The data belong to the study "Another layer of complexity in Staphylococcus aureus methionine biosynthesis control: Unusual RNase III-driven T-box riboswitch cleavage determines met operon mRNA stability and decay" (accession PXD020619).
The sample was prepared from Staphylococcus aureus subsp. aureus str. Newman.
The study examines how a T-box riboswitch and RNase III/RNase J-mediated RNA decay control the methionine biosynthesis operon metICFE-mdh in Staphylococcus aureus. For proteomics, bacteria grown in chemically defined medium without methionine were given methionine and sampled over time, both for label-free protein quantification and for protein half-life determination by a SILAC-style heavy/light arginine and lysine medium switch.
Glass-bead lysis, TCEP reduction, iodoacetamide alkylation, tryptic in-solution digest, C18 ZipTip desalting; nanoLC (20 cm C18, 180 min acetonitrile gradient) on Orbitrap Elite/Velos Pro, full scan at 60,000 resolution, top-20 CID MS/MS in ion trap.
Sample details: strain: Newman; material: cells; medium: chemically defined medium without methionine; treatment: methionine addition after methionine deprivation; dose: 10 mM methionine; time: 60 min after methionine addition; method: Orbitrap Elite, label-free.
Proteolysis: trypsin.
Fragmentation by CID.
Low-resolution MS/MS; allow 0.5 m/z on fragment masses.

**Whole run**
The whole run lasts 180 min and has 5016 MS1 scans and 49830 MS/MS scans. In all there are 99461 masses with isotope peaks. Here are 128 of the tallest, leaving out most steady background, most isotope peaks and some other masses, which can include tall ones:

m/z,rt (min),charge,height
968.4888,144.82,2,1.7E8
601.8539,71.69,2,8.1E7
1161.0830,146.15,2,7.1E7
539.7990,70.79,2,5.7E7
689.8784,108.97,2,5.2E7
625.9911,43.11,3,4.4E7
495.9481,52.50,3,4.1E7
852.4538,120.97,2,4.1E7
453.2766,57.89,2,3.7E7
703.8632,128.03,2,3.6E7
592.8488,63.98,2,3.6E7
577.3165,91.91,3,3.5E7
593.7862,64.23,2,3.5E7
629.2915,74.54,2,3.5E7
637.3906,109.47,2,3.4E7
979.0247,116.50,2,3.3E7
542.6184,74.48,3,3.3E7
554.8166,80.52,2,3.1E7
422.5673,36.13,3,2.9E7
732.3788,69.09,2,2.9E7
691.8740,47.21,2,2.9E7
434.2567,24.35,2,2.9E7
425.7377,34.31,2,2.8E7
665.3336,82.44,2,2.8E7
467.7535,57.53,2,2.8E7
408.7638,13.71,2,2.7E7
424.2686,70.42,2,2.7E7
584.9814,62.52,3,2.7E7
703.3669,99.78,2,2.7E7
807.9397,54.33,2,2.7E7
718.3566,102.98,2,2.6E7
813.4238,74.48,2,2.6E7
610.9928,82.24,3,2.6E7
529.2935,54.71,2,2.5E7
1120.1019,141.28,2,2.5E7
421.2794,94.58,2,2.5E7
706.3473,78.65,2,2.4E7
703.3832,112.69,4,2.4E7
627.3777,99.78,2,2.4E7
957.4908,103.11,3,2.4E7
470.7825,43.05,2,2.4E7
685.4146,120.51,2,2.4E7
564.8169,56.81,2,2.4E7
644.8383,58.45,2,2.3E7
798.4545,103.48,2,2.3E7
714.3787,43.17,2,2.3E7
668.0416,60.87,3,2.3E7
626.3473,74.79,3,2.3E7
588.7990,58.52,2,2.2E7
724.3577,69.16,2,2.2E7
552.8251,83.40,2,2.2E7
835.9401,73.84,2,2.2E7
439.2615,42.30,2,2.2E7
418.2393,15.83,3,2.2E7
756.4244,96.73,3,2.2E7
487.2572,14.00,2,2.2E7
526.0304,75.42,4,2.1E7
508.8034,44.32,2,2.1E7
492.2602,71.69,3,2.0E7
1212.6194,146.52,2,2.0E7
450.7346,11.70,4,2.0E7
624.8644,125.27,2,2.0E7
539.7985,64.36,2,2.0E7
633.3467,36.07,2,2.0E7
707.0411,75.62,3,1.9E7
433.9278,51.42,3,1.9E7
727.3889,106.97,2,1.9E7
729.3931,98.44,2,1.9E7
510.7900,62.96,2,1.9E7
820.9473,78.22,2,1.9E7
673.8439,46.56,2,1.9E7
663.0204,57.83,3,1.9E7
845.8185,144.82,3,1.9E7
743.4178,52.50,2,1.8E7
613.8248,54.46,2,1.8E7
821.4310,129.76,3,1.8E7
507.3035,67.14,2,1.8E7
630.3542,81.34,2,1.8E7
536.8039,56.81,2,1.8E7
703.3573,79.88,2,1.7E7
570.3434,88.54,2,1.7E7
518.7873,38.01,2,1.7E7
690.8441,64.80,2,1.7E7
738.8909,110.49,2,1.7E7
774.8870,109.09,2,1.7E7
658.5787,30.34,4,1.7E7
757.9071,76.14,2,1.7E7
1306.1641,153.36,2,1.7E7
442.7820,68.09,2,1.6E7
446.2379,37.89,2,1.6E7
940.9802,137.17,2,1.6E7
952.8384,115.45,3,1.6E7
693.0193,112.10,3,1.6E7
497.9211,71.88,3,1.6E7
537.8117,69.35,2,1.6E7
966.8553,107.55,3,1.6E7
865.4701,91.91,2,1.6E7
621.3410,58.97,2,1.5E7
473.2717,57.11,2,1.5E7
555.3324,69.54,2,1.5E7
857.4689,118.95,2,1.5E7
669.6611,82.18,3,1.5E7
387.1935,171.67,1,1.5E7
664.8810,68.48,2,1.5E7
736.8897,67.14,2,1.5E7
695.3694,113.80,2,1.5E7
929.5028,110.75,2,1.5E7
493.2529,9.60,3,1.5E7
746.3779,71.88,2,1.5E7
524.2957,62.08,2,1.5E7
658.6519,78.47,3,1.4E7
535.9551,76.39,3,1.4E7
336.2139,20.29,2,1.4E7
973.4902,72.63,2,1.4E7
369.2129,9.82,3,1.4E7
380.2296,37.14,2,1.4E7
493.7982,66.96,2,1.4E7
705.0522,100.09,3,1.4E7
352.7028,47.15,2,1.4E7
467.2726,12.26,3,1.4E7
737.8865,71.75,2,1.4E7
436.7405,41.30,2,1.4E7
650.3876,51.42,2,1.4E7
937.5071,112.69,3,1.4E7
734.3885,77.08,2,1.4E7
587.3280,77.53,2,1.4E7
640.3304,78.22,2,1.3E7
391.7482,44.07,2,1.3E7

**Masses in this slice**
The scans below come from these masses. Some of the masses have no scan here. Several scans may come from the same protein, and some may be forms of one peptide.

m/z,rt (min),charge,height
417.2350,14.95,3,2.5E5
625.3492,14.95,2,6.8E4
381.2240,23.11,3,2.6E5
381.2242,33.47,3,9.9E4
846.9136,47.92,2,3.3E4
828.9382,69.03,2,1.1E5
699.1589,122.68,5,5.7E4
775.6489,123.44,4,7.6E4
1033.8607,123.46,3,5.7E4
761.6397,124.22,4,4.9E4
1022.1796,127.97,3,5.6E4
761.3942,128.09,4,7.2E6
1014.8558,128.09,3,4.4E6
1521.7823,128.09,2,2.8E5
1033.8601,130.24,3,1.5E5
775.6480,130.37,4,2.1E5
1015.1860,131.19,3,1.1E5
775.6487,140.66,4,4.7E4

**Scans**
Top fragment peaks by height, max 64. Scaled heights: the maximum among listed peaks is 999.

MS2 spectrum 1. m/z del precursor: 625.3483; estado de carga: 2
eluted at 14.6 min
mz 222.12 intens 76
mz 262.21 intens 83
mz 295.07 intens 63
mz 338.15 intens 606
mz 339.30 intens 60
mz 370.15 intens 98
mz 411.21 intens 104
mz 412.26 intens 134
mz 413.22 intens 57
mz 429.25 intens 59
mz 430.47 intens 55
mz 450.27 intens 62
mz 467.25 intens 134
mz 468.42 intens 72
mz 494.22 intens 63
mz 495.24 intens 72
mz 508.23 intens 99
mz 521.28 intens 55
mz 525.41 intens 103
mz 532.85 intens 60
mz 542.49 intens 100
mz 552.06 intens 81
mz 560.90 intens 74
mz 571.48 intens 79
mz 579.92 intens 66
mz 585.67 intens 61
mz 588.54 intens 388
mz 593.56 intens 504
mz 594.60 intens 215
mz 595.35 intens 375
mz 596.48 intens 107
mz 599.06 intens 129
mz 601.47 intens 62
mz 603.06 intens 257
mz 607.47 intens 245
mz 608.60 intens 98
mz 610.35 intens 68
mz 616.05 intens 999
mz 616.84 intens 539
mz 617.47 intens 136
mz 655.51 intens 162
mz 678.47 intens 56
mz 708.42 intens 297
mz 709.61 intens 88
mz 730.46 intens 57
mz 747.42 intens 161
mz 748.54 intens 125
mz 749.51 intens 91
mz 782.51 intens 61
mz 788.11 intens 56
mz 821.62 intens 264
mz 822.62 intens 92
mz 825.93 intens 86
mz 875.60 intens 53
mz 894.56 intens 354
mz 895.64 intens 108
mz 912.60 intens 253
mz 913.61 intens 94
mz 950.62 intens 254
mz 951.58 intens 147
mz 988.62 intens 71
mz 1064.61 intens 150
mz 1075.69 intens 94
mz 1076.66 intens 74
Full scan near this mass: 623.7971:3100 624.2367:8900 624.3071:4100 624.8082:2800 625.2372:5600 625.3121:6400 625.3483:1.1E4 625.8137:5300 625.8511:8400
What it could be: {"[+57.0215]-KNEIIKEYR": 0.75, "K[+57.0215]NEIIKEYR": 0.15}
Protein: Small ribosomal subunit protein uS15 (rpsO, A6QGH2)
Fragment assignments under the best match:
  338.15 y2
  411.21 b3-H2O
  412.26 b3-NH3
  429.25 b3
  450.27 y3-NH3
  467.25 y3
  532.85 y8^2+
  595.35 y4
  596.48 y4 13C
  616.05 p-H2O^2+
  655.51 b5
  708.42 y5
  709.61 y5 13C
  821.62 y6
  822.62 y6 13C
  894.56 b7-H2O
  895.64 b7-H2O 13C
  912.60 b7
  913.61 b7 13C
  950.62 y7
  951.58 y7 13C
  1064.61 y8
  1075.69 b8
  1076.66 b8 13C

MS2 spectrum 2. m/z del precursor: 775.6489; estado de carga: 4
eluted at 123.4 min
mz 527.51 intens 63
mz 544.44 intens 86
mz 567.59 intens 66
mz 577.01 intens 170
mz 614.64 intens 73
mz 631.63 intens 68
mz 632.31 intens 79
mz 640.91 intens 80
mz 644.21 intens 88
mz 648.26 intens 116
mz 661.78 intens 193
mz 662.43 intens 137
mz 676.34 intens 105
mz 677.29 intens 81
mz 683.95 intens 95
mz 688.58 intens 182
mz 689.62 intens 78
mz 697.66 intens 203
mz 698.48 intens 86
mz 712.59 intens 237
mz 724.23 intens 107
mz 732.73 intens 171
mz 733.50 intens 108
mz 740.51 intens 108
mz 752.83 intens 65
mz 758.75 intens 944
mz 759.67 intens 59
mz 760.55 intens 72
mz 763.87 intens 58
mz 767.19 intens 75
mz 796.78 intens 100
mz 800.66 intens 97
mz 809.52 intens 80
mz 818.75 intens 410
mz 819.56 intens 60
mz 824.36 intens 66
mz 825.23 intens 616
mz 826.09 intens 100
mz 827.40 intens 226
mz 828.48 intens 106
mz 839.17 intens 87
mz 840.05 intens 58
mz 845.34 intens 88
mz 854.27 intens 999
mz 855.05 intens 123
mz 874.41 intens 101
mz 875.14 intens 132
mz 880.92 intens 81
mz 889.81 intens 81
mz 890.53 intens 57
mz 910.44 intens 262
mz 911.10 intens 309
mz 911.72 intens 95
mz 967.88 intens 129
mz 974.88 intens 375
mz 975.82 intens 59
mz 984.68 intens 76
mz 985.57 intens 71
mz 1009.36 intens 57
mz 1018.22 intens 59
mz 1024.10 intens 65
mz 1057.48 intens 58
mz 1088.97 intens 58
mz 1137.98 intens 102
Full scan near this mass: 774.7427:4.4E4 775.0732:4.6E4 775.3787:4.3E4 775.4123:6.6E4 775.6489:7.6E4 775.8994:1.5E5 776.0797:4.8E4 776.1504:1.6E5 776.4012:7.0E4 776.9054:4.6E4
What it could be: {"VHETDTGSPEVQIAVLTAEINAVNEH[+57.0215]LR": 0.55, "VHETDTGSPEVQIAVLTAEINAVNE[+57.0215]HLR": 0.10, "VHETDTGSPEVQIAVLTAE[+57.0215]INAVNEHLR": 0.05}
Protein: Small ribosomal subunit protein uS15 (rpsO, A6QGH2), if the peptide is right
Fragment assignments under the best match:
  577.01 b11^2+
  640.91 b12^2+
  712.59 y12^2+
  732.73 b14^2+
  740.51 b7
  758.75 y20^3+
  818.75 y14^2+
  824.36 y6
  827.40 b8
  828.48 b8 13C
  839.17 b16^2+
  854.27 y15^2+
  889.81 b17^2+
  910.44 y16^2+
  974.88 y17^2+
  1024.10 y18^2+

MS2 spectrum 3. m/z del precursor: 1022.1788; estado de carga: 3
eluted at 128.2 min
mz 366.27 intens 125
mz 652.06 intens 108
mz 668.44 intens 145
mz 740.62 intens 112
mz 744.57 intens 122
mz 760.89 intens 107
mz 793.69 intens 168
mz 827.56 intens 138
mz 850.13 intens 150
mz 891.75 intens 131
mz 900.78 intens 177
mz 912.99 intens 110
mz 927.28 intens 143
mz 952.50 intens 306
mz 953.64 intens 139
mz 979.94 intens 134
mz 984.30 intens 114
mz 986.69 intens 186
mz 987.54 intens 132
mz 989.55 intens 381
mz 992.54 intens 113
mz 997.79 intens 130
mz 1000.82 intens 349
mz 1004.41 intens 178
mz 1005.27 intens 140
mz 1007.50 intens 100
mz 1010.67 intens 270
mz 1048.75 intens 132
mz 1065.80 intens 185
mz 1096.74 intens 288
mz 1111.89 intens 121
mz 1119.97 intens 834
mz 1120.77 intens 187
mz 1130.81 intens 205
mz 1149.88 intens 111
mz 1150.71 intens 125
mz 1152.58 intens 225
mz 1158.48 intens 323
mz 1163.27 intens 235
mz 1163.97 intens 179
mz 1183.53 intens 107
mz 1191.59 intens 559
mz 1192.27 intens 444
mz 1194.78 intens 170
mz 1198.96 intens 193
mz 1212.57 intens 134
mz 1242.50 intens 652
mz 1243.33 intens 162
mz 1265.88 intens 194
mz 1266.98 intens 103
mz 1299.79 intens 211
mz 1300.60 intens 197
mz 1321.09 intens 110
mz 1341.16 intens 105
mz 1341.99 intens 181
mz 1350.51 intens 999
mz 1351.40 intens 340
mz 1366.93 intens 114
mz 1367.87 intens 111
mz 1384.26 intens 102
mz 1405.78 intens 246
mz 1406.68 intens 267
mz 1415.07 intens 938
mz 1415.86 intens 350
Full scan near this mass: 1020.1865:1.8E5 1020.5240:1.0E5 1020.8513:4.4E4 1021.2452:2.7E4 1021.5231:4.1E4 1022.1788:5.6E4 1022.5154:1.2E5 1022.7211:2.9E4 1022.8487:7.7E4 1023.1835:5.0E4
What it could be: {"VHETDTGSPEVQIAVLTAEINAVNEHLR with a sodium ion in place of a proton (+21.982 Da); the site is not settled": 0.90}
Protein: Small ribosomal subunit protein uS15 (rpsO, A6QGH2)
Fragment assignments:
  366.27 b3
  652.06 b12^2+
  668.44 y5
  740.62 b7 or y13^2+
  793.69 b15^2+
  827.56 b8
  850.13 b16^2+
  891.75 b17-H2O^2+
  900.78 b17^2+ or y25^3+
  952.50 y8
  953.64 y8 13C
  989.55 y27^3+
  1000.82 b19^2+
  1065.80 y9
  1119.97 y20^2+
  1149.88 b22^2+
  1163.27 y21^2+
  1191.59 y22^2+
  1194.78 y10
  1242.50 y23^2+
  1265.88 y11
  1266.98 y11 13C
  1299.79 y24^2+
  1321.09 b25^2+
  1350.51 y25^2+
  1366.93 y12
  1367.87 y12 13C
  1415.07 y26^2+

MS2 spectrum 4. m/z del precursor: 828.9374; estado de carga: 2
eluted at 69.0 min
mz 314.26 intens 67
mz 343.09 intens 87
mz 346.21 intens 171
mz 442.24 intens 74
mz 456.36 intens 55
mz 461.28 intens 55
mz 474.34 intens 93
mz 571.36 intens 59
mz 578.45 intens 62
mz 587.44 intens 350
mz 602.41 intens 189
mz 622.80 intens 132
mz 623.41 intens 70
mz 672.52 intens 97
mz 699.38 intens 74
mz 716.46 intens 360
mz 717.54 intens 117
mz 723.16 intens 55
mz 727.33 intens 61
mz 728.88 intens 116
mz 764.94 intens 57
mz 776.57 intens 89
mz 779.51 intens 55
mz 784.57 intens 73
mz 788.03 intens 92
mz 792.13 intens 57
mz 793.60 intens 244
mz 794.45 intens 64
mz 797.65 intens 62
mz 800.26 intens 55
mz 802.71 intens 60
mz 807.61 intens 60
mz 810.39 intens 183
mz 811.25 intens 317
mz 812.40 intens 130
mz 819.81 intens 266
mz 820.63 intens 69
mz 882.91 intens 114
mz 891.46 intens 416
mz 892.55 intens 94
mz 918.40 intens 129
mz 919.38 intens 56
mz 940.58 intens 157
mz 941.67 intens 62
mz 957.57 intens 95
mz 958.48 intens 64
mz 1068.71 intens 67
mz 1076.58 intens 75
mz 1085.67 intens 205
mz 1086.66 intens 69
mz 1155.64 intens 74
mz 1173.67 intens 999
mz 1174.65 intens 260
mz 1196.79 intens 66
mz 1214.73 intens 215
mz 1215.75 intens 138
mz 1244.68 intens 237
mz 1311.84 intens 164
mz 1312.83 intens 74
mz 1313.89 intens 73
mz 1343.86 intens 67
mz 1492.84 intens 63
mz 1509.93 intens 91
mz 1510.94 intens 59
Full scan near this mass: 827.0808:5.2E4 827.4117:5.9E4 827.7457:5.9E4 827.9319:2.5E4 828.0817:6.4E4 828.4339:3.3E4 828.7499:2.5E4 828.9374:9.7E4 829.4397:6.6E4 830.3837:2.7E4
What it could be: {"VNEVEQQINGADLVK picked at isotope +1": 0.99}
Protein: BppU N-terminal domain-containing protein (NWMN_0306, A0A0H3K649)
Fragment assignments:
  343.09 b3
  442.24 b4
  456.36 y4-H2O
  474.34 y4
  571.36 b5
  602.41 y6
  716.46 y7
  717.54 y7 13C
  810.39 b7-NH3
  819.81 p-H2O^2+
  940.58 b8
  941.67 b8 13C
  957.57 y9
  958.48 y9 13C
  1068.71 y10-NH3
  1085.67 y10
  1086.66 y10 13C
  1196.79 y11-H2O
  1214.73 y11
  1215.75 y11 13C
  1492.84 b14-NH3
  1509.93 b14
  1510.94 b14 13C

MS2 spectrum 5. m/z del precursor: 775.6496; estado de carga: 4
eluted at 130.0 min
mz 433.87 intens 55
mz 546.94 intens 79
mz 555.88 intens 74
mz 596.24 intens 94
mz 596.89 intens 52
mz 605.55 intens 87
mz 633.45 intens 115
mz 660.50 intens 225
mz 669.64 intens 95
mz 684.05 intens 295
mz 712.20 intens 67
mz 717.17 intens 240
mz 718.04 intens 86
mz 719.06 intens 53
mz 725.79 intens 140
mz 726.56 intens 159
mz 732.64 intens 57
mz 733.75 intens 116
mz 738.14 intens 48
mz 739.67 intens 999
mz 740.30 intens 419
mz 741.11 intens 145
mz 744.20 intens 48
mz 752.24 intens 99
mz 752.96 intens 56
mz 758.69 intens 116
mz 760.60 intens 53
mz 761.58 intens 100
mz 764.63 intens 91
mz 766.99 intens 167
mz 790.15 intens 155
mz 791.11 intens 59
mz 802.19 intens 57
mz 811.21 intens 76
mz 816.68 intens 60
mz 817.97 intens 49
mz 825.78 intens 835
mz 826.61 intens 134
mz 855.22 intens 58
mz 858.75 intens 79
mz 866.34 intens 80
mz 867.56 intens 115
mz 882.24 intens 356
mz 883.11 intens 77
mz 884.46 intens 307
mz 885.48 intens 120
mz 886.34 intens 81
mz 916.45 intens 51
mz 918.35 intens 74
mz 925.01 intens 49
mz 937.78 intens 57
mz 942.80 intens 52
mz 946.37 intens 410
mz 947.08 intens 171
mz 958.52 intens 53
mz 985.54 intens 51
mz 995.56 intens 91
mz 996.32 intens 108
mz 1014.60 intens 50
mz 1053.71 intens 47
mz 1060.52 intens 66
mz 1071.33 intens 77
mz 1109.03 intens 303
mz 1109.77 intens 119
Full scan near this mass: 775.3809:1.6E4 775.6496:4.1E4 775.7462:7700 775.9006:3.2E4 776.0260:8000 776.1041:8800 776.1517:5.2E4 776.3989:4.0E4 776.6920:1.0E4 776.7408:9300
What it could be: {"[+57.0215]-VHETDTGSPEVQIAVLTAEINAVNEHLR": 0.25, "VH[+57.0215]ETDTGSPEVQIAVLTAEINAVNEHLR": 0.05}
Protein: Small ribosomal subunit protein uS15 (rpsO, A6QGH2), if the peptide is right
Fragment assignments under the best match:
  605.55 b11^2+
  633.45 y11^2+
  684.05 y12^2+
  725.79 b13^2+
  739.67 y20^3+
  740.30 b6
  741.11 b6 13C
  761.58 b14^2+
  790.15 y14^2+
  825.78 y15^2+
  866.34 b8-H2O
  867.56 b16^2+
  882.24 y16^2+
  884.46 b8
  885.48 b8 13C
  946.37 y17^2+
  995.56 y18^2+
  1109.03 y20^2+

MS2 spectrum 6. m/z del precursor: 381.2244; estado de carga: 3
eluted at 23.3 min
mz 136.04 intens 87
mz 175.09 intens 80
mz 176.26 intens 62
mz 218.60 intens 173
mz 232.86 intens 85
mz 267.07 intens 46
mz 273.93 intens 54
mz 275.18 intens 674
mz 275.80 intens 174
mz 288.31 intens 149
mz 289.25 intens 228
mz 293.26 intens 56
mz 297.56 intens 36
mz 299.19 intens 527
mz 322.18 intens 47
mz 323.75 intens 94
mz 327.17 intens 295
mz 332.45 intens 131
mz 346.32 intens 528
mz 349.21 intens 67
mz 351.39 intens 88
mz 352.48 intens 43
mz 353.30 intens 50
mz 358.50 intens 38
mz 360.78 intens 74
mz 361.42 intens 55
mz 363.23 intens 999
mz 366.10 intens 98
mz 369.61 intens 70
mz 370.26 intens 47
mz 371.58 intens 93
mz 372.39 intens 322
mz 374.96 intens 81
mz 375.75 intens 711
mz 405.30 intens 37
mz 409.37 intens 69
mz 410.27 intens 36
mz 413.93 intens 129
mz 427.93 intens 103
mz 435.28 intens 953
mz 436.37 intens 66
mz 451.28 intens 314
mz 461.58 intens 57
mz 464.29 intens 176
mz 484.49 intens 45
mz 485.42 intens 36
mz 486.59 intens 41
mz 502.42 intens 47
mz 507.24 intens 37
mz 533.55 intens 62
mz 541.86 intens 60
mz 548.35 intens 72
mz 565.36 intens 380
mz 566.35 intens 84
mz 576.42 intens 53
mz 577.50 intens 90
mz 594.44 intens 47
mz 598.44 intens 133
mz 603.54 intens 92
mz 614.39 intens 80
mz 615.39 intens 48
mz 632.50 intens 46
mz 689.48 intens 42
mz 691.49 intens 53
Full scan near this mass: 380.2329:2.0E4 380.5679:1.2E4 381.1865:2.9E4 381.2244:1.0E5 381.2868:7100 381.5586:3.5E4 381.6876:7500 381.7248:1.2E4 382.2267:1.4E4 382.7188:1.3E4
What it could be: {"RH[+57.0215]LLNYLR": 0.35, "[+57.0215]-RHLLNYLR": 0.35}
Protein: Small ribosomal subunit protein uS15 (rpsO, A6QGH2), if the peptide is right
Fragment assignments under the best match:
  136.04 Imm-Y
  175.09 y1
  232.86 b3^2+
  288.31 y2
  289.25 b4^2+
  346.32 b5^2+
  351.39 b2
  427.93 b6^2+
  451.28 y3
  464.29 b3
  565.36 y4
  566.35 y4 13C
  577.50 b4
  691.49 b5

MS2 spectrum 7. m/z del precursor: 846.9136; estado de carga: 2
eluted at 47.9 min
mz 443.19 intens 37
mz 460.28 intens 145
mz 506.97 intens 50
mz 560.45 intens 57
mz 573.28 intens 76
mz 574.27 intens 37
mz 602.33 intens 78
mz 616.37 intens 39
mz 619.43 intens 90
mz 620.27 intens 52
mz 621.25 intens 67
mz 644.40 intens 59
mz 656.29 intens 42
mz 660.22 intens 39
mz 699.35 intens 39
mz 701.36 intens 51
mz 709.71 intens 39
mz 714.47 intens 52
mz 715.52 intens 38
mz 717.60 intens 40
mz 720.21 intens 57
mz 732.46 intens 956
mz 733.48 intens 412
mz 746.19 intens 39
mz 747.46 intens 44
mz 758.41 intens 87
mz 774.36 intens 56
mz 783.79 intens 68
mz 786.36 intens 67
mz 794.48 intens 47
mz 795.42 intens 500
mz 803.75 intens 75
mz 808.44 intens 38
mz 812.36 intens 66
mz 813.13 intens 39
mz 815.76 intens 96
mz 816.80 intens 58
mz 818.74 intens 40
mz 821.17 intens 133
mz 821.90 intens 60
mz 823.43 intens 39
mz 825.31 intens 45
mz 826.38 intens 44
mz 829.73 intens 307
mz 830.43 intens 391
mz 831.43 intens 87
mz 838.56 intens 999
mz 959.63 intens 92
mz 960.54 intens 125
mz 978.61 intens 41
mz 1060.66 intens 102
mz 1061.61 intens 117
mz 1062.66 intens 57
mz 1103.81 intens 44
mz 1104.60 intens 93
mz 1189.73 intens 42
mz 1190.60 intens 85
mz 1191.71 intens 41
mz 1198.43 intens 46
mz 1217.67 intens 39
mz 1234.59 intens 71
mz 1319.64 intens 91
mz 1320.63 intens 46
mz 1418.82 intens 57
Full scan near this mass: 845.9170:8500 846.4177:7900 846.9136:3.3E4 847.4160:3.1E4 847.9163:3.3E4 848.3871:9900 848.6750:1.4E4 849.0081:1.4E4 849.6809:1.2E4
What it could be: {"QFVEETSNNALNQAK": 0.99}
Protein: BppU N-terminal domain-containing protein (NWMN_0306, A0A0H3K649)
Fragment assignments:
  443.19 y4-NH3
  460.28 y4
  573.28 y5
  574.27 y5 13C
  616.37 b5-NH3
  644.40 y6
  758.41 y7
  821.17 b7
  959.63 y9
  1060.66 y10
  1189.73 y11
  1319.64 a12

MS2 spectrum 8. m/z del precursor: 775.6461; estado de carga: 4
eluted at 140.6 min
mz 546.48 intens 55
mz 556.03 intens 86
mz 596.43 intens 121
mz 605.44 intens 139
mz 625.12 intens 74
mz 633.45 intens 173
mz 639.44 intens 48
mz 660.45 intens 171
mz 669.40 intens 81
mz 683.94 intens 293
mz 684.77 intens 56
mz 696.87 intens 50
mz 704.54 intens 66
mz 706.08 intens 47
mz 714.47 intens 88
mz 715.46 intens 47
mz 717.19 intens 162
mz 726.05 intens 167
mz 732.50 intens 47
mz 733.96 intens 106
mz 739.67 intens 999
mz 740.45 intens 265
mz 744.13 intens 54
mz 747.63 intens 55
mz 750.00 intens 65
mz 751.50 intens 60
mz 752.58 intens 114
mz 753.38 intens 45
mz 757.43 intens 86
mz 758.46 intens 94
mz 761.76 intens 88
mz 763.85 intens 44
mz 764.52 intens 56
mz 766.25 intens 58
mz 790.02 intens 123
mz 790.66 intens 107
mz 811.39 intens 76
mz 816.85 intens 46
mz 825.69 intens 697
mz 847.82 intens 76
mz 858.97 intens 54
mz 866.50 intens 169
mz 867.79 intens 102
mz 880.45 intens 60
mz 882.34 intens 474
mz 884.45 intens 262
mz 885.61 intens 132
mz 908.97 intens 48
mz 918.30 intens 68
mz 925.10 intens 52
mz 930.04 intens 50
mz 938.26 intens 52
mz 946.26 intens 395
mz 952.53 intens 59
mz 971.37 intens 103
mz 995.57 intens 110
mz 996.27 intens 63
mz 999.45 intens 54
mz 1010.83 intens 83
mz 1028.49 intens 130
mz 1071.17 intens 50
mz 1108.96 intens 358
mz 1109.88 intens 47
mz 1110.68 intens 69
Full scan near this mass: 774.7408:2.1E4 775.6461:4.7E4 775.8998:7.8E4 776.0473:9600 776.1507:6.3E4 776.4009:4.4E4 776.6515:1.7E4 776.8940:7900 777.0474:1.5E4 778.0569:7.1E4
Compared with scan 3, this peptide measures about 35.04 Da heavier. The peaks in common include that scan's y8. Moved by the same mass, divided by the ion's charge: that scan's b12^2+ to 669.40, b16^2+ to 867.79.
What it could be: {"[+57.0215]-VHETDTGSPEVQIAVLTAEINAVNEHLR": 0.55, "VH[+57.0215]ETDTGSPEVQIAVLTAEINAVNEHLR": 0.15}
Protein: Small ribosomal subunit protein uS15 (rpsO, A6QGH2), if the peptide is right
Fragment assignments under the best match:
  556.03 b10^2+
  605.44 b11^2+
  633.45 y11^2+
  669.40 b12^2+
  683.94 y12^2+
  726.05 b13^2+
  739.67 y20^3+
  752.58 b14-H2O^2+
  761.76 b14^2+
  790.02 y14^2+
  825.69 y15^2+
  867.79 b16^2+
  882.34 y16^2+
  884.45 b8
  885.61 b8 13C
  946.26 y17^2+
  952.53 y8
  995.57 y18^2+
  1108.96 y20^2+

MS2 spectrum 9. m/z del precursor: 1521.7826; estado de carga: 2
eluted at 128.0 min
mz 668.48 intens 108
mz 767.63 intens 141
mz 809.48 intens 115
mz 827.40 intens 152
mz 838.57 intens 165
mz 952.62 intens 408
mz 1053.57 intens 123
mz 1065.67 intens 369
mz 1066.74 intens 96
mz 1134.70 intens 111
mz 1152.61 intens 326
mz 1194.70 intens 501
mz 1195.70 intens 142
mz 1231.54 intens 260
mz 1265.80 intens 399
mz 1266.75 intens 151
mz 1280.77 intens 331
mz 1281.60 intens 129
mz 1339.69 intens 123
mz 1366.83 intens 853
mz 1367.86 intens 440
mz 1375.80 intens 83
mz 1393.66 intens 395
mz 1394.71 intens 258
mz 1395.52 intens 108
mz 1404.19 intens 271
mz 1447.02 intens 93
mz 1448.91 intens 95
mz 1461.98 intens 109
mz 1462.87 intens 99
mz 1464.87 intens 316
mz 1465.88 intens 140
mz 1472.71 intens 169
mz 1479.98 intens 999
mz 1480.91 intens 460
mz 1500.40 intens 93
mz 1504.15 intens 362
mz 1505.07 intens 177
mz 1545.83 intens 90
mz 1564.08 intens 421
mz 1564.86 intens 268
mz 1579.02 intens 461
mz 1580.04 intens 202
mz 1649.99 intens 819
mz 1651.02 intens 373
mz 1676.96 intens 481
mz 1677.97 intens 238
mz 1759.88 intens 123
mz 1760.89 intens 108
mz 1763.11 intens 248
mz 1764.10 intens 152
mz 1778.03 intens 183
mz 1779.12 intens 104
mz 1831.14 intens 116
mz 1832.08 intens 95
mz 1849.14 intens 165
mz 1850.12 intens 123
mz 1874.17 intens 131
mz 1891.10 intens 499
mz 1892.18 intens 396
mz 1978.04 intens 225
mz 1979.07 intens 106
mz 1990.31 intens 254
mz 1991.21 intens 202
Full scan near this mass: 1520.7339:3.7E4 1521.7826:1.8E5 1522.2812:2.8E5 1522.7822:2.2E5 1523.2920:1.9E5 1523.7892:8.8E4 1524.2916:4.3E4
Relative to scan 3, the neutral mass is about 21.96 Da lighter. The peaks in common include that scan's b8, y5, y8, y9, y10, y11 and y12. Shifted by that mass, divided by the ion's charge: that scan's y23^2+ to 1231.54.
What it could be: {"VHETDTGSPEVQIAVLTAEINAVNEHLR": 0.99}
Protein: Small ribosomal subunit protein uS15 (rpsO, A6QGH2)
Fragment assignments:
  668.48 y5
  767.63 y6
  809.48 b8-H2O
  827.40 b8
  838.57 y7
  952.62 y8
  1053.57 b10
  1065.67 y9
  1066.74 y9 13C
  1134.70 b11-H2O
  1152.61 b11
  1194.70 y10
  1195.70 y10 13C
  1231.54 y23^2+
  1265.80 y11
  1266.75 y11 13C
  1280.77 b12
  1281.60 b12 13C
  1366.83 y12
  1367.86 y12 13C
  1375.80 b13-H2O
  1393.66 b13
  1394.71 b13 13C
  1461.98 y13-H2O
  1464.87 b14
  1465.88 b14 13C
  1479.98 y13
  1480.91 y13 13C
  1545.83 b15-H2O
  1579.02 y14
  1580.04 y14 13C
  1649.99 y15
  1651.02 y15 13C
  1676.96 b16
  1677.97 b16 13C
  1763.11 y16
  1764.10 y16 13C
  1778.03 b17
  1779.12 b17 13C
  1849.14 b18
  1850.12 b18 13C
  1874.17 y17-NH3
  1891.10 y17
  1892.18 y17 13C
  1978.04 b19
  1979.07 b19 13C
  1990.31 y18
  1991.21 y18 13C

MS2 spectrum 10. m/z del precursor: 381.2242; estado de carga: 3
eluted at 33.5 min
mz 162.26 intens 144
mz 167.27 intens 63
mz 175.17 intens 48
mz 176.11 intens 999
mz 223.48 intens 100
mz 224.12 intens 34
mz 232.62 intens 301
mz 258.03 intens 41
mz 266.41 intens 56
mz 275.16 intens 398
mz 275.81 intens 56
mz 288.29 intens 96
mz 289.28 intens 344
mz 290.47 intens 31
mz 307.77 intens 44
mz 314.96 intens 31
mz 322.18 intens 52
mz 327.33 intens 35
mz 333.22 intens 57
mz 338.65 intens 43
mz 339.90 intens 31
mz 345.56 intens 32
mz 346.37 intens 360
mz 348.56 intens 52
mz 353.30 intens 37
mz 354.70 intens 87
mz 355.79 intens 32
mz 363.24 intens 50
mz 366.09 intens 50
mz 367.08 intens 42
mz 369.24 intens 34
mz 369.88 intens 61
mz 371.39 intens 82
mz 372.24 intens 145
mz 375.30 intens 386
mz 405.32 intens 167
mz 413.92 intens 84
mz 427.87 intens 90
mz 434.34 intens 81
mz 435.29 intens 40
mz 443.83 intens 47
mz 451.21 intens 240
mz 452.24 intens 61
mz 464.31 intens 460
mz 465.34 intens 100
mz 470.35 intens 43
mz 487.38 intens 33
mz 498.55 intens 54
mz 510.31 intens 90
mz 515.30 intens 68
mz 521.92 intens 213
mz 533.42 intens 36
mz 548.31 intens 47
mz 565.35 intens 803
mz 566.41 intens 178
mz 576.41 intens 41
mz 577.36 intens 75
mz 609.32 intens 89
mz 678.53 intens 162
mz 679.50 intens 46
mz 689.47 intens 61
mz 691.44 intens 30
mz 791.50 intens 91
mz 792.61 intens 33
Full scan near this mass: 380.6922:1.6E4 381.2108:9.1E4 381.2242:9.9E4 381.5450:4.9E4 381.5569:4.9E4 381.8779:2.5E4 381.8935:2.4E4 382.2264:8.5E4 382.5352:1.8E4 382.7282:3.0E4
What it could be: {"[+57.0215]-RHLLNYLR": 0.60, "RH[+57.0215]LLNYLR": 0.15}
Protein: Small ribosomal subunit protein uS15 (rpsO, A6QGH2), if the peptide is right
Fragment assignments under the best match:
  175.17 y1
  176.11 b2^2+
  232.62 b3^2+
  288.29 y2
  289.28 b4^2+
  333.22 b2-H2O
  346.37 b5^2+
  375.30 p-H2O^3+
  427.87 b6^2+
  434.34 y3-NH3
  451.21 y3
  452.24 y3 13C
  464.31 b3
  465.34 b3 13C
  565.35 y4
  566.41 y4 13C
  577.36 b4
  678.53 y5
  679.50 y5 13C
  691.44 b5
  791.50 y6
  792.61 y6 13C

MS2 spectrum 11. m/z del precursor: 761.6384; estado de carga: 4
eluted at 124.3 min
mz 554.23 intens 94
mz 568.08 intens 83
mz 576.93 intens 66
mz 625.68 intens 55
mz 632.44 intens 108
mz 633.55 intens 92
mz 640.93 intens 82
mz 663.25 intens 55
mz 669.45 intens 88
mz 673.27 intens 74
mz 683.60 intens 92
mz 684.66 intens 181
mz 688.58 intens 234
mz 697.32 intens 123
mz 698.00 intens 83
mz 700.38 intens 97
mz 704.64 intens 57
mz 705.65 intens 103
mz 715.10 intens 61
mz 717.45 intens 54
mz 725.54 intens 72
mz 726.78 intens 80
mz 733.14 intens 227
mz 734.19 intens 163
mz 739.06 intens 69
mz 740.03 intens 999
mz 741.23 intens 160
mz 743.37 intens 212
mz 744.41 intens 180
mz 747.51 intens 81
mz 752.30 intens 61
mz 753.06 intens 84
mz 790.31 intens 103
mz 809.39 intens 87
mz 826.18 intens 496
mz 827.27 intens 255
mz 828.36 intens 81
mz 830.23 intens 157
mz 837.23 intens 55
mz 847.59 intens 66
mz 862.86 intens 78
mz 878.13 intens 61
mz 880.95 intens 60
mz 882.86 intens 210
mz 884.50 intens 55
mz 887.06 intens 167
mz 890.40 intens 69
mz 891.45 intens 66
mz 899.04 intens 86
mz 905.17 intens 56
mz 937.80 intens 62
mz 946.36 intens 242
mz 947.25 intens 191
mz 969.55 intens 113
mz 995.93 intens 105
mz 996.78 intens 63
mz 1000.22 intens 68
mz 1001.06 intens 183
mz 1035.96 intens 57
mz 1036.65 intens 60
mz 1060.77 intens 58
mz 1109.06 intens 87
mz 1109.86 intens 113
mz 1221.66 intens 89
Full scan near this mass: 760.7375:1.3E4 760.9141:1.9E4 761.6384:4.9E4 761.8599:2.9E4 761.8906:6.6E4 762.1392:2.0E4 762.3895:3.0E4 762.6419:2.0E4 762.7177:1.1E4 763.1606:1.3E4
What it could be: {"VHETDTGSPEVQIAVLTAEINAVN[+0.9840]EHLR": 0.80, "VHETDTGSPEVQIAVLTAEIN[+0.9840]AVNEHLR": 0.15}
Protein: Small ribosomal subunit protein uS15 (rpsO, A6QGH2)
Fragment assignments under the best match:
  554.23 y4
  576.93 b11^2+
  640.93 b12^2+
  669.45 y5
  697.32 b13^2+
  733.14 b14^2+
  740.03 y20^3+ or b7
  790.31 y14^2+
  826.18 y15^2+
  882.86 y16^2+
  946.36 y17^2+
  995.93 y18^2+
  1060.77 y19^2+
  1109.06 y20^2+

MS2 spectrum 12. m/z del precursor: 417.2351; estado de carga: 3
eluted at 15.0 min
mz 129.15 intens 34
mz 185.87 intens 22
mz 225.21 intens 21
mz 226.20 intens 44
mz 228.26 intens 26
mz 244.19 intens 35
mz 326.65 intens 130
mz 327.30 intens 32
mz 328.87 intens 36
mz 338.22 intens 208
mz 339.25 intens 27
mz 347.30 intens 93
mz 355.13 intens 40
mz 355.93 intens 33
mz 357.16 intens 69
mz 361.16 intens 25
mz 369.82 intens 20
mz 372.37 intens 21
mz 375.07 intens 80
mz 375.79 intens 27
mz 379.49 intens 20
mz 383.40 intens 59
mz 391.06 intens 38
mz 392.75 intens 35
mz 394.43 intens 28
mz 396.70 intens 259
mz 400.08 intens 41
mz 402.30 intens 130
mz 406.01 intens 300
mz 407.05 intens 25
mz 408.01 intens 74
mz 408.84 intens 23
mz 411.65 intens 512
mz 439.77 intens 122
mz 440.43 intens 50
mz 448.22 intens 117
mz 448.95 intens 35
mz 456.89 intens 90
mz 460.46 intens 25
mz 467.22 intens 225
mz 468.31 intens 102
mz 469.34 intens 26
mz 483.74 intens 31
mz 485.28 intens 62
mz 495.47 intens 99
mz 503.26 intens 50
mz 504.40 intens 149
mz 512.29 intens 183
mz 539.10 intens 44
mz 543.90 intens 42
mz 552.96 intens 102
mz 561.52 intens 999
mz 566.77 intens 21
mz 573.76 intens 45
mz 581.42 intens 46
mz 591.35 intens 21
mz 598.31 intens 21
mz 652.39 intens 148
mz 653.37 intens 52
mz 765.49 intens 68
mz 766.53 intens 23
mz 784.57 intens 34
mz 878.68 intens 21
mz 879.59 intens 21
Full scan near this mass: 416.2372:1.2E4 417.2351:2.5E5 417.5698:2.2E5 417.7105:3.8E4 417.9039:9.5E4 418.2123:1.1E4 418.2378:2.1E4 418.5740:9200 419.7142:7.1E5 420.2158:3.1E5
What it could be: {"KNEIIK[+57.0215]EYR": 0.75}
Protein: Small ribosomal subunit protein uS15 (rpsO, A6QGH2), if the peptide is right
Fragment assignments:
  225.21 b2-H2O
  226.20 b2-NH3
  326.65 y4^2+
  338.22 y2
  372.37 b3
  411.65 p-H2O^3+
  439.77 y6^2+
  448.22 b7-H2O^2+ or b7-NH3^2+
  456.89 b7^2+
  467.22 y3
  485.28 b4
  495.47 y7-H2O^2+
  504.40 y7^2+
  561.52 y8^2+
  598.31 b5
  652.39 y4
  653.37 y4 13C
  878.68 y6

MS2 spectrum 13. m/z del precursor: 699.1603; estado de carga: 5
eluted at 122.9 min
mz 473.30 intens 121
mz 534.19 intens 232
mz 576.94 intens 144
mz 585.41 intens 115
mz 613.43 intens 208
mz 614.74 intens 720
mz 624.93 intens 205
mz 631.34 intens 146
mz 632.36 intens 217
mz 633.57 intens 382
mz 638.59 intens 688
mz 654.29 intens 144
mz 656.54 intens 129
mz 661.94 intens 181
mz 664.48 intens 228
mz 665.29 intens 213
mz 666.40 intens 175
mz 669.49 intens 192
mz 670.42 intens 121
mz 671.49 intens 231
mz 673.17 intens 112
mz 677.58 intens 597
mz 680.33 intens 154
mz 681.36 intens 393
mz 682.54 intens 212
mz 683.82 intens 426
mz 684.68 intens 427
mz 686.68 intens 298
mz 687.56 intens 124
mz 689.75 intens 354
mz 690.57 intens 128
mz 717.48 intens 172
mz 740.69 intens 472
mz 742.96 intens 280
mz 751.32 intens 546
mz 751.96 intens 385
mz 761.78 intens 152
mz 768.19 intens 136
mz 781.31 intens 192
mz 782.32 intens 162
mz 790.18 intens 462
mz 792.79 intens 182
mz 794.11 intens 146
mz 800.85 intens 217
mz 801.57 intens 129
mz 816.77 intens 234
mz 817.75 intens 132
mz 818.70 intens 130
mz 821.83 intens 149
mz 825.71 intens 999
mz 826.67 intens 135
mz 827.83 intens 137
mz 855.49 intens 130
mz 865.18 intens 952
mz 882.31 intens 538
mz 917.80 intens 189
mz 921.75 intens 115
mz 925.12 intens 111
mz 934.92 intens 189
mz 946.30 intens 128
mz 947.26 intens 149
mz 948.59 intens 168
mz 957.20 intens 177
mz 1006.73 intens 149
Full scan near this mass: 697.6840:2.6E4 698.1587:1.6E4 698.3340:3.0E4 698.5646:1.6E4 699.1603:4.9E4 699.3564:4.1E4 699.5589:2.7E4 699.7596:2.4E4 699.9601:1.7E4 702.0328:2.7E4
What it could be: {"EYRVHETDTGSPEVQIAVLTAEINAVNEHLR picked at isotope +1": 0.80}
Protein: Small ribosomal subunit protein uS15 (rpsO, A6QGH2), if the peptide is right
Fragment assignments:
  614.74 b16^3+
  633.57 y11^2+
  638.59 b17^3+ or b11^2+
  683.82 y12^2+
  740.69 y13^2+
  751.32 b13^2+
  790.18 y14^2+
  825.71 y15^2+
  865.18 b15^2+
  882.31 y16^2+
  921.75 b16^2+
  946.30 y17^2+
  957.20 b17^2+
  1006.73 b18^2+

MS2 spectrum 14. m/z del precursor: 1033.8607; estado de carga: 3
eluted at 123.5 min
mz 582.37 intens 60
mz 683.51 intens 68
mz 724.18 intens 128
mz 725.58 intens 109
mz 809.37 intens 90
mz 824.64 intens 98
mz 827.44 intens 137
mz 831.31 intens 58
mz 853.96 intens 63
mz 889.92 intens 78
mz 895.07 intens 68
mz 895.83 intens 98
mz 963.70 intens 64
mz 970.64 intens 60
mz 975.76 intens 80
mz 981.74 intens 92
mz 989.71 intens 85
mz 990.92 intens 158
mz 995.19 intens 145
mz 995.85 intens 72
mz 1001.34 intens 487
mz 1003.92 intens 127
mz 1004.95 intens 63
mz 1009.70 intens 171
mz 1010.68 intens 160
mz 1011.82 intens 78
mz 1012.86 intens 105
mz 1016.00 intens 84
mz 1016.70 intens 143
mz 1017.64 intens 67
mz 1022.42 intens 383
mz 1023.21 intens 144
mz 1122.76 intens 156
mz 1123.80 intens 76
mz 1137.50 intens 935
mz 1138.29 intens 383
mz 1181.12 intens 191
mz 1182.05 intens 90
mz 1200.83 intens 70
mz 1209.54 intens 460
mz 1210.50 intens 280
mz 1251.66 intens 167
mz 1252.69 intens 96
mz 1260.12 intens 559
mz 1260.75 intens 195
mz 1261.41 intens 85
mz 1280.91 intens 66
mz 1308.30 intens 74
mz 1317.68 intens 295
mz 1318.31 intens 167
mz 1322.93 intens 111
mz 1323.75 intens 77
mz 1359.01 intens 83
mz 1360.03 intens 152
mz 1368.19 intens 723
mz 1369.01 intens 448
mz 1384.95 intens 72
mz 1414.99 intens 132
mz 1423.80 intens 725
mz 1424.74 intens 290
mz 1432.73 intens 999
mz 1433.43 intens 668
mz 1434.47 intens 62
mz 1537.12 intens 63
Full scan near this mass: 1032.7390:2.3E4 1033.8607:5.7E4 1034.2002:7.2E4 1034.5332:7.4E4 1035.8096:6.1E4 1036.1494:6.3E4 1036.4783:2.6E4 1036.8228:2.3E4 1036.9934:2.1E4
Against scan 9, the neutral mass is about 57.01 Da heavier. Recurring here: that scan's b8 and b12. Moved by the same mass: that scan's y5 to 725.58, y6 to 824.64, y8 to 1009.70, y9 to 1122.76, y10 to 1251.66.
What it could be: {"VHETDTGSPEVQIAVLTAEINAVNEH[+57.0215]LR": 0.55, "VHETDTGSPEVQIAVLTAEINAVNE[+57.0215]HLR": 0.10}
Protein: Small ribosomal subunit protein uS15 (rpsO, A6QGH2), if the peptide is right
Fragment assignments under the best match:
  582.37 b5
  683.51 b6
  724.18 b14-H2O^2+
  725.58 y5
  824.64 y6
  827.44 b8
  853.96 y15^2+
  889.92 b17^2+
  989.71 b19^2+
  1001.34 y27^3+
  1009.70 y8
  1122.76 y9
  1123.80 y9 13C
  1137.50 y20^2+
  1181.12 y21^2+
  1209.54 y22^2+
  1251.66 y10
  1252.69 y10 13C
  1260.12 y23^2+
  1280.91 b12
  1308.30 y24-H2O^2+
  1322.93 y11
  1323.75 y11 13C
  1359.01 y25-H2O^2+
  1368.19 y25^2+
  1423.80 y12
  1424.74 y12 13C
  1537.12 y13

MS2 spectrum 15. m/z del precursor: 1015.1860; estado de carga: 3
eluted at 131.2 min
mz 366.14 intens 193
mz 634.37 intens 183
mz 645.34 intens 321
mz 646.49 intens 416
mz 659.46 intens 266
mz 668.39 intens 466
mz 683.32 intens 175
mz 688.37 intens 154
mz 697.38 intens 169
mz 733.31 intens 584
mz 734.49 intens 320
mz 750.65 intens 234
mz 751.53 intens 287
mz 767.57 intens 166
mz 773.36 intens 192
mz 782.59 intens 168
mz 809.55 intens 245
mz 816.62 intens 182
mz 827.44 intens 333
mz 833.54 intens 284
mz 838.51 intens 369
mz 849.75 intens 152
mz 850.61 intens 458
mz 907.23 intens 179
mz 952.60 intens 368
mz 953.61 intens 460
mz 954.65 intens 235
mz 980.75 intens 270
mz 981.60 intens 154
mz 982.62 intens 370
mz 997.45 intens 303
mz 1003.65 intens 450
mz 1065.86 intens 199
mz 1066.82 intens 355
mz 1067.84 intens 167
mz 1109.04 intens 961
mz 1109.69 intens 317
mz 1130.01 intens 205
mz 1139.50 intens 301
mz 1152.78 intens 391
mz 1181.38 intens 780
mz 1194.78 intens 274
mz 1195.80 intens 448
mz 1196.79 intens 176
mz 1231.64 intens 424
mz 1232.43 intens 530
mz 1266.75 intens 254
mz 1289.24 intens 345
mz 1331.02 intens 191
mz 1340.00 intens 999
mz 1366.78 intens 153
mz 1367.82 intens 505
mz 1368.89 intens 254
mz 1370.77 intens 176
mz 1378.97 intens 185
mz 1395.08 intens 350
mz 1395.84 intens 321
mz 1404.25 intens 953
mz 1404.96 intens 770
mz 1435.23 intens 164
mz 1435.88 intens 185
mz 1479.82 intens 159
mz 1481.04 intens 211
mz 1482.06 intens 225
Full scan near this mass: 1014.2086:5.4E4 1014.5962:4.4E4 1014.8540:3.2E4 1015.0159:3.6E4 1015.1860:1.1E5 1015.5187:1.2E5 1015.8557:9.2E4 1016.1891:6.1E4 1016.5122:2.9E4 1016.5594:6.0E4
Relative to scan 9, the neutral mass is about 0.99 Da heavier. Shared peaks include scan 9's b8, y5, y6, y7 and y23^2+.
What it could be: {"VHETDTGSPEVQIAVLTAEIN[+0.9840]AVNEHLR": 0.80, "VHETDTGSPEVQ[+0.9840]IAVLTAEINAVNEHLR": 0.10}
Protein: Small ribosomal subunit protein uS15 (rpsO, A6QGH2)
Fragment assignments under the best match:
  366.14 b3
  668.39 y5
  683.32 b6
  697.38 b13^2+
  733.31 b14^2+
  767.57 y6
  782.59 b15^2+
  809.55 b8-H2O
  827.44 b8
  838.51 y7
  953.61 y8
  954.65 y8 13C
  980.75 b19-H2O^2+
  982.62 y27^3+
  1066.82 y9
  1067.84 y9 13C
  1109.04 y20^2+
  1139.50 b22^2+
  1152.78 y21^2+ or b11
  1181.38 y22^2+
  1195.80 y10
  1196.79 y10 13C
  1231.64 y23^2+
  1266.75 y11
  1289.24 y24^2+
  1331.02 y25-H2O^2+
  1340.00 y25^2+
  1367.82 y12
  1368.89 y12 13C
  1378.97 b26^2+
  1404.25 y26^2+
  1435.23 b27^2+
  1481.04 y13
  1482.06 y13 13C

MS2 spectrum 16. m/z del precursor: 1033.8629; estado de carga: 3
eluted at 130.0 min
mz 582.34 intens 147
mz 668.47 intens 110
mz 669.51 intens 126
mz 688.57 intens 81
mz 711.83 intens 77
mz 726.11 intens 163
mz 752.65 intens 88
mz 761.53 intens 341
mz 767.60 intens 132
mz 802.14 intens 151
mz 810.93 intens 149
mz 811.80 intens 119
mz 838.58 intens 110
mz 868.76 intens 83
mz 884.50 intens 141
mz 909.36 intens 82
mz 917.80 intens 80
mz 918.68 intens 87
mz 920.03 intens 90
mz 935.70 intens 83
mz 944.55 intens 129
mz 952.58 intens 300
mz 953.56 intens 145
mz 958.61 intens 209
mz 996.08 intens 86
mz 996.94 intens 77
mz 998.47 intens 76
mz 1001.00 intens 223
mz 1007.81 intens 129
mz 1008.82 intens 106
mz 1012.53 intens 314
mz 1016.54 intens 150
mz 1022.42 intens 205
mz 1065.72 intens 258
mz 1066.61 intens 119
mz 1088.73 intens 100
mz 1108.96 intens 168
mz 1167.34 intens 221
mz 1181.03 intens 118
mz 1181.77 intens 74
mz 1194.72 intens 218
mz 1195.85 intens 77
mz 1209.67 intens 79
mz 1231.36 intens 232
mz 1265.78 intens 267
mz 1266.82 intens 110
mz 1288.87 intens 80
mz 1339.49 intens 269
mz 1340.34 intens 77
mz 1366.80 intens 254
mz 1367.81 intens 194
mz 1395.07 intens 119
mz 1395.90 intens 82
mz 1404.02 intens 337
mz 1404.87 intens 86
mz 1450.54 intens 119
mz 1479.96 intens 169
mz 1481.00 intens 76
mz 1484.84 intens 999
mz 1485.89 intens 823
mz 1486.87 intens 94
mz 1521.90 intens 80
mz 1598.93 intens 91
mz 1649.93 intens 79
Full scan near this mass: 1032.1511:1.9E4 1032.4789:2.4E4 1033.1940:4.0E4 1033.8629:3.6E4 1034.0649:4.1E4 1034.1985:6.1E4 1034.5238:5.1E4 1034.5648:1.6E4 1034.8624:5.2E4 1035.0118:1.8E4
What it could be: {"[+57.0215]-VHETDTGSPEVQIAVLTAEINAVNEHLR": 0.40, "VH[+57.0215]ETDTGSPEVQIAVLTAEINAVNEHLR": 0.20}
Protein: Small ribosomal subunit protein uS15 (rpsO, A6QGH2), if the peptide is right
Fragment assignments under the best match:
  668.47 y5
  669.51 b12^2+
  726.11 b13^2+
  752.65 b14-H2O^2+
  761.53 b14^2+
  767.60 y6
  802.14 b15-H2O^2+
  810.93 b15^2+
  838.58 y7
  884.50 b8
  944.55 b18-H2O^2+
  952.58 y8
  1065.72 y9
  1066.61 y9 13C
  1108.96 y20^2+
  1167.34 b22^2+
  1181.03 y22^2+
  1181.77 a11
  1194.72 y10
  1195.85 y10 13C
  1209.67 b11
  1231.36 y23^2+
  1265.78 y11
  1266.82 y11 13C
  1288.87 y24^2+
  1339.49 y25^2+
  1366.80 y12
  1367.81 y12 13C
  1404.02 y26^2+
  1479.96 y13
  1481.00 y13 13C
  1521.90 b14
  1649.93 y15

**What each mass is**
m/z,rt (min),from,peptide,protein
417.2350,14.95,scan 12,KNEIIK[+57.0215]EYR (uncertain),"rpsO, if the peptide is right"
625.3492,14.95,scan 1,[+57.0215]-KNEIIKEYR (site uncertain),rpsO
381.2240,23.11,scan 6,RH[+57.0215]LLNYLR (only a guess),"rpsO, if the peptide is right"
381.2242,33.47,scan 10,[+57.0215]-RHLLNYLR (uncertain),"rpsO, if the peptide is right"
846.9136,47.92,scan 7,QFVEETSNNALNQAK,BppU N-terminal domain-containing protein (A0A0H3K649)
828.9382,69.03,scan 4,VNEVEQQINGADLVK picked at isotope +1,BppU N-terminal domain-containing protein (A0A0H3K649)
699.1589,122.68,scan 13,EYRVHETDTGSPEVQIAVLTAEINAVNEHLR picked at isotope +1 (uncertain),"rpsO, if the peptide is right"
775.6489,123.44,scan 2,VHETDTGSPEVQIAVLTAEINAVNEH[+57.0215]LR (uncertain),"rpsO, if the peptide is right"
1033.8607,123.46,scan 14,VHETDTGSPEVQIAVLTAEINAVNEH[+57.0215]LR (uncertain),"rpsO, if the peptide is right"
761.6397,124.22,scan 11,VHETDTGSPEVQIAVLTAEINAVN[+0.9840]EHLR (site uncertain),rpsO
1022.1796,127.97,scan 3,"VHETDTGSPEVQIAVLTAEINAVNEHLR and a sodium ion in place of a proton (+21.982 Da), position not fixed by the fragments",rpsO
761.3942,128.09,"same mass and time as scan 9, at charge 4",VHETDTGSPEVQIAVLTAEINAVNEHLR,rpsO
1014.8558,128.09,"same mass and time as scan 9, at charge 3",VHETDTGSPEVQIAVLTAEINAVNEHLR,rpsO
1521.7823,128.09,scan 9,VHETDTGSPEVQIAVLTAEINAVNEHLR,rpsO
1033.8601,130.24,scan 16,[+57.0215]-VHETDTGSPEVQIAVLTAEINAVNEHLR (only a guess),"rpsO, if the peptide is right"
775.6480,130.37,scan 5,[+57.0215]-VHETDTGSPEVQIAVLTAEINAVNEHLR (only a guess),"rpsO, if the peptide is right"
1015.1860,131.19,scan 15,VHETDTGSPEVQIAVLTAEIN[+0.9840]AVNEHLR (site uncertain),rpsO
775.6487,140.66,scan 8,[+57.0215]-VHETDTGSPEVQIAVLTAEINAVNEHLR (uncertain),"rpsO, if the peptide is right"

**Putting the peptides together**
- Scans 1, 3, 9, 11 and 15: 2 peptides of Small ribosomal subunit protein uS15 (rpsO, A6QGH2). These scans cover residues 8-44 of its 89 residues. Scans 2, 5, 6, 8, 10, 12, 13, 14 and 16 may belong here too.
- Scans 4 and 7: 2 peptides of BppU N-terminal domain-containing protein (NWMN_0306, A0A0H3K649). These scans cover residues 230-244 and 374-388 of its 607 residues.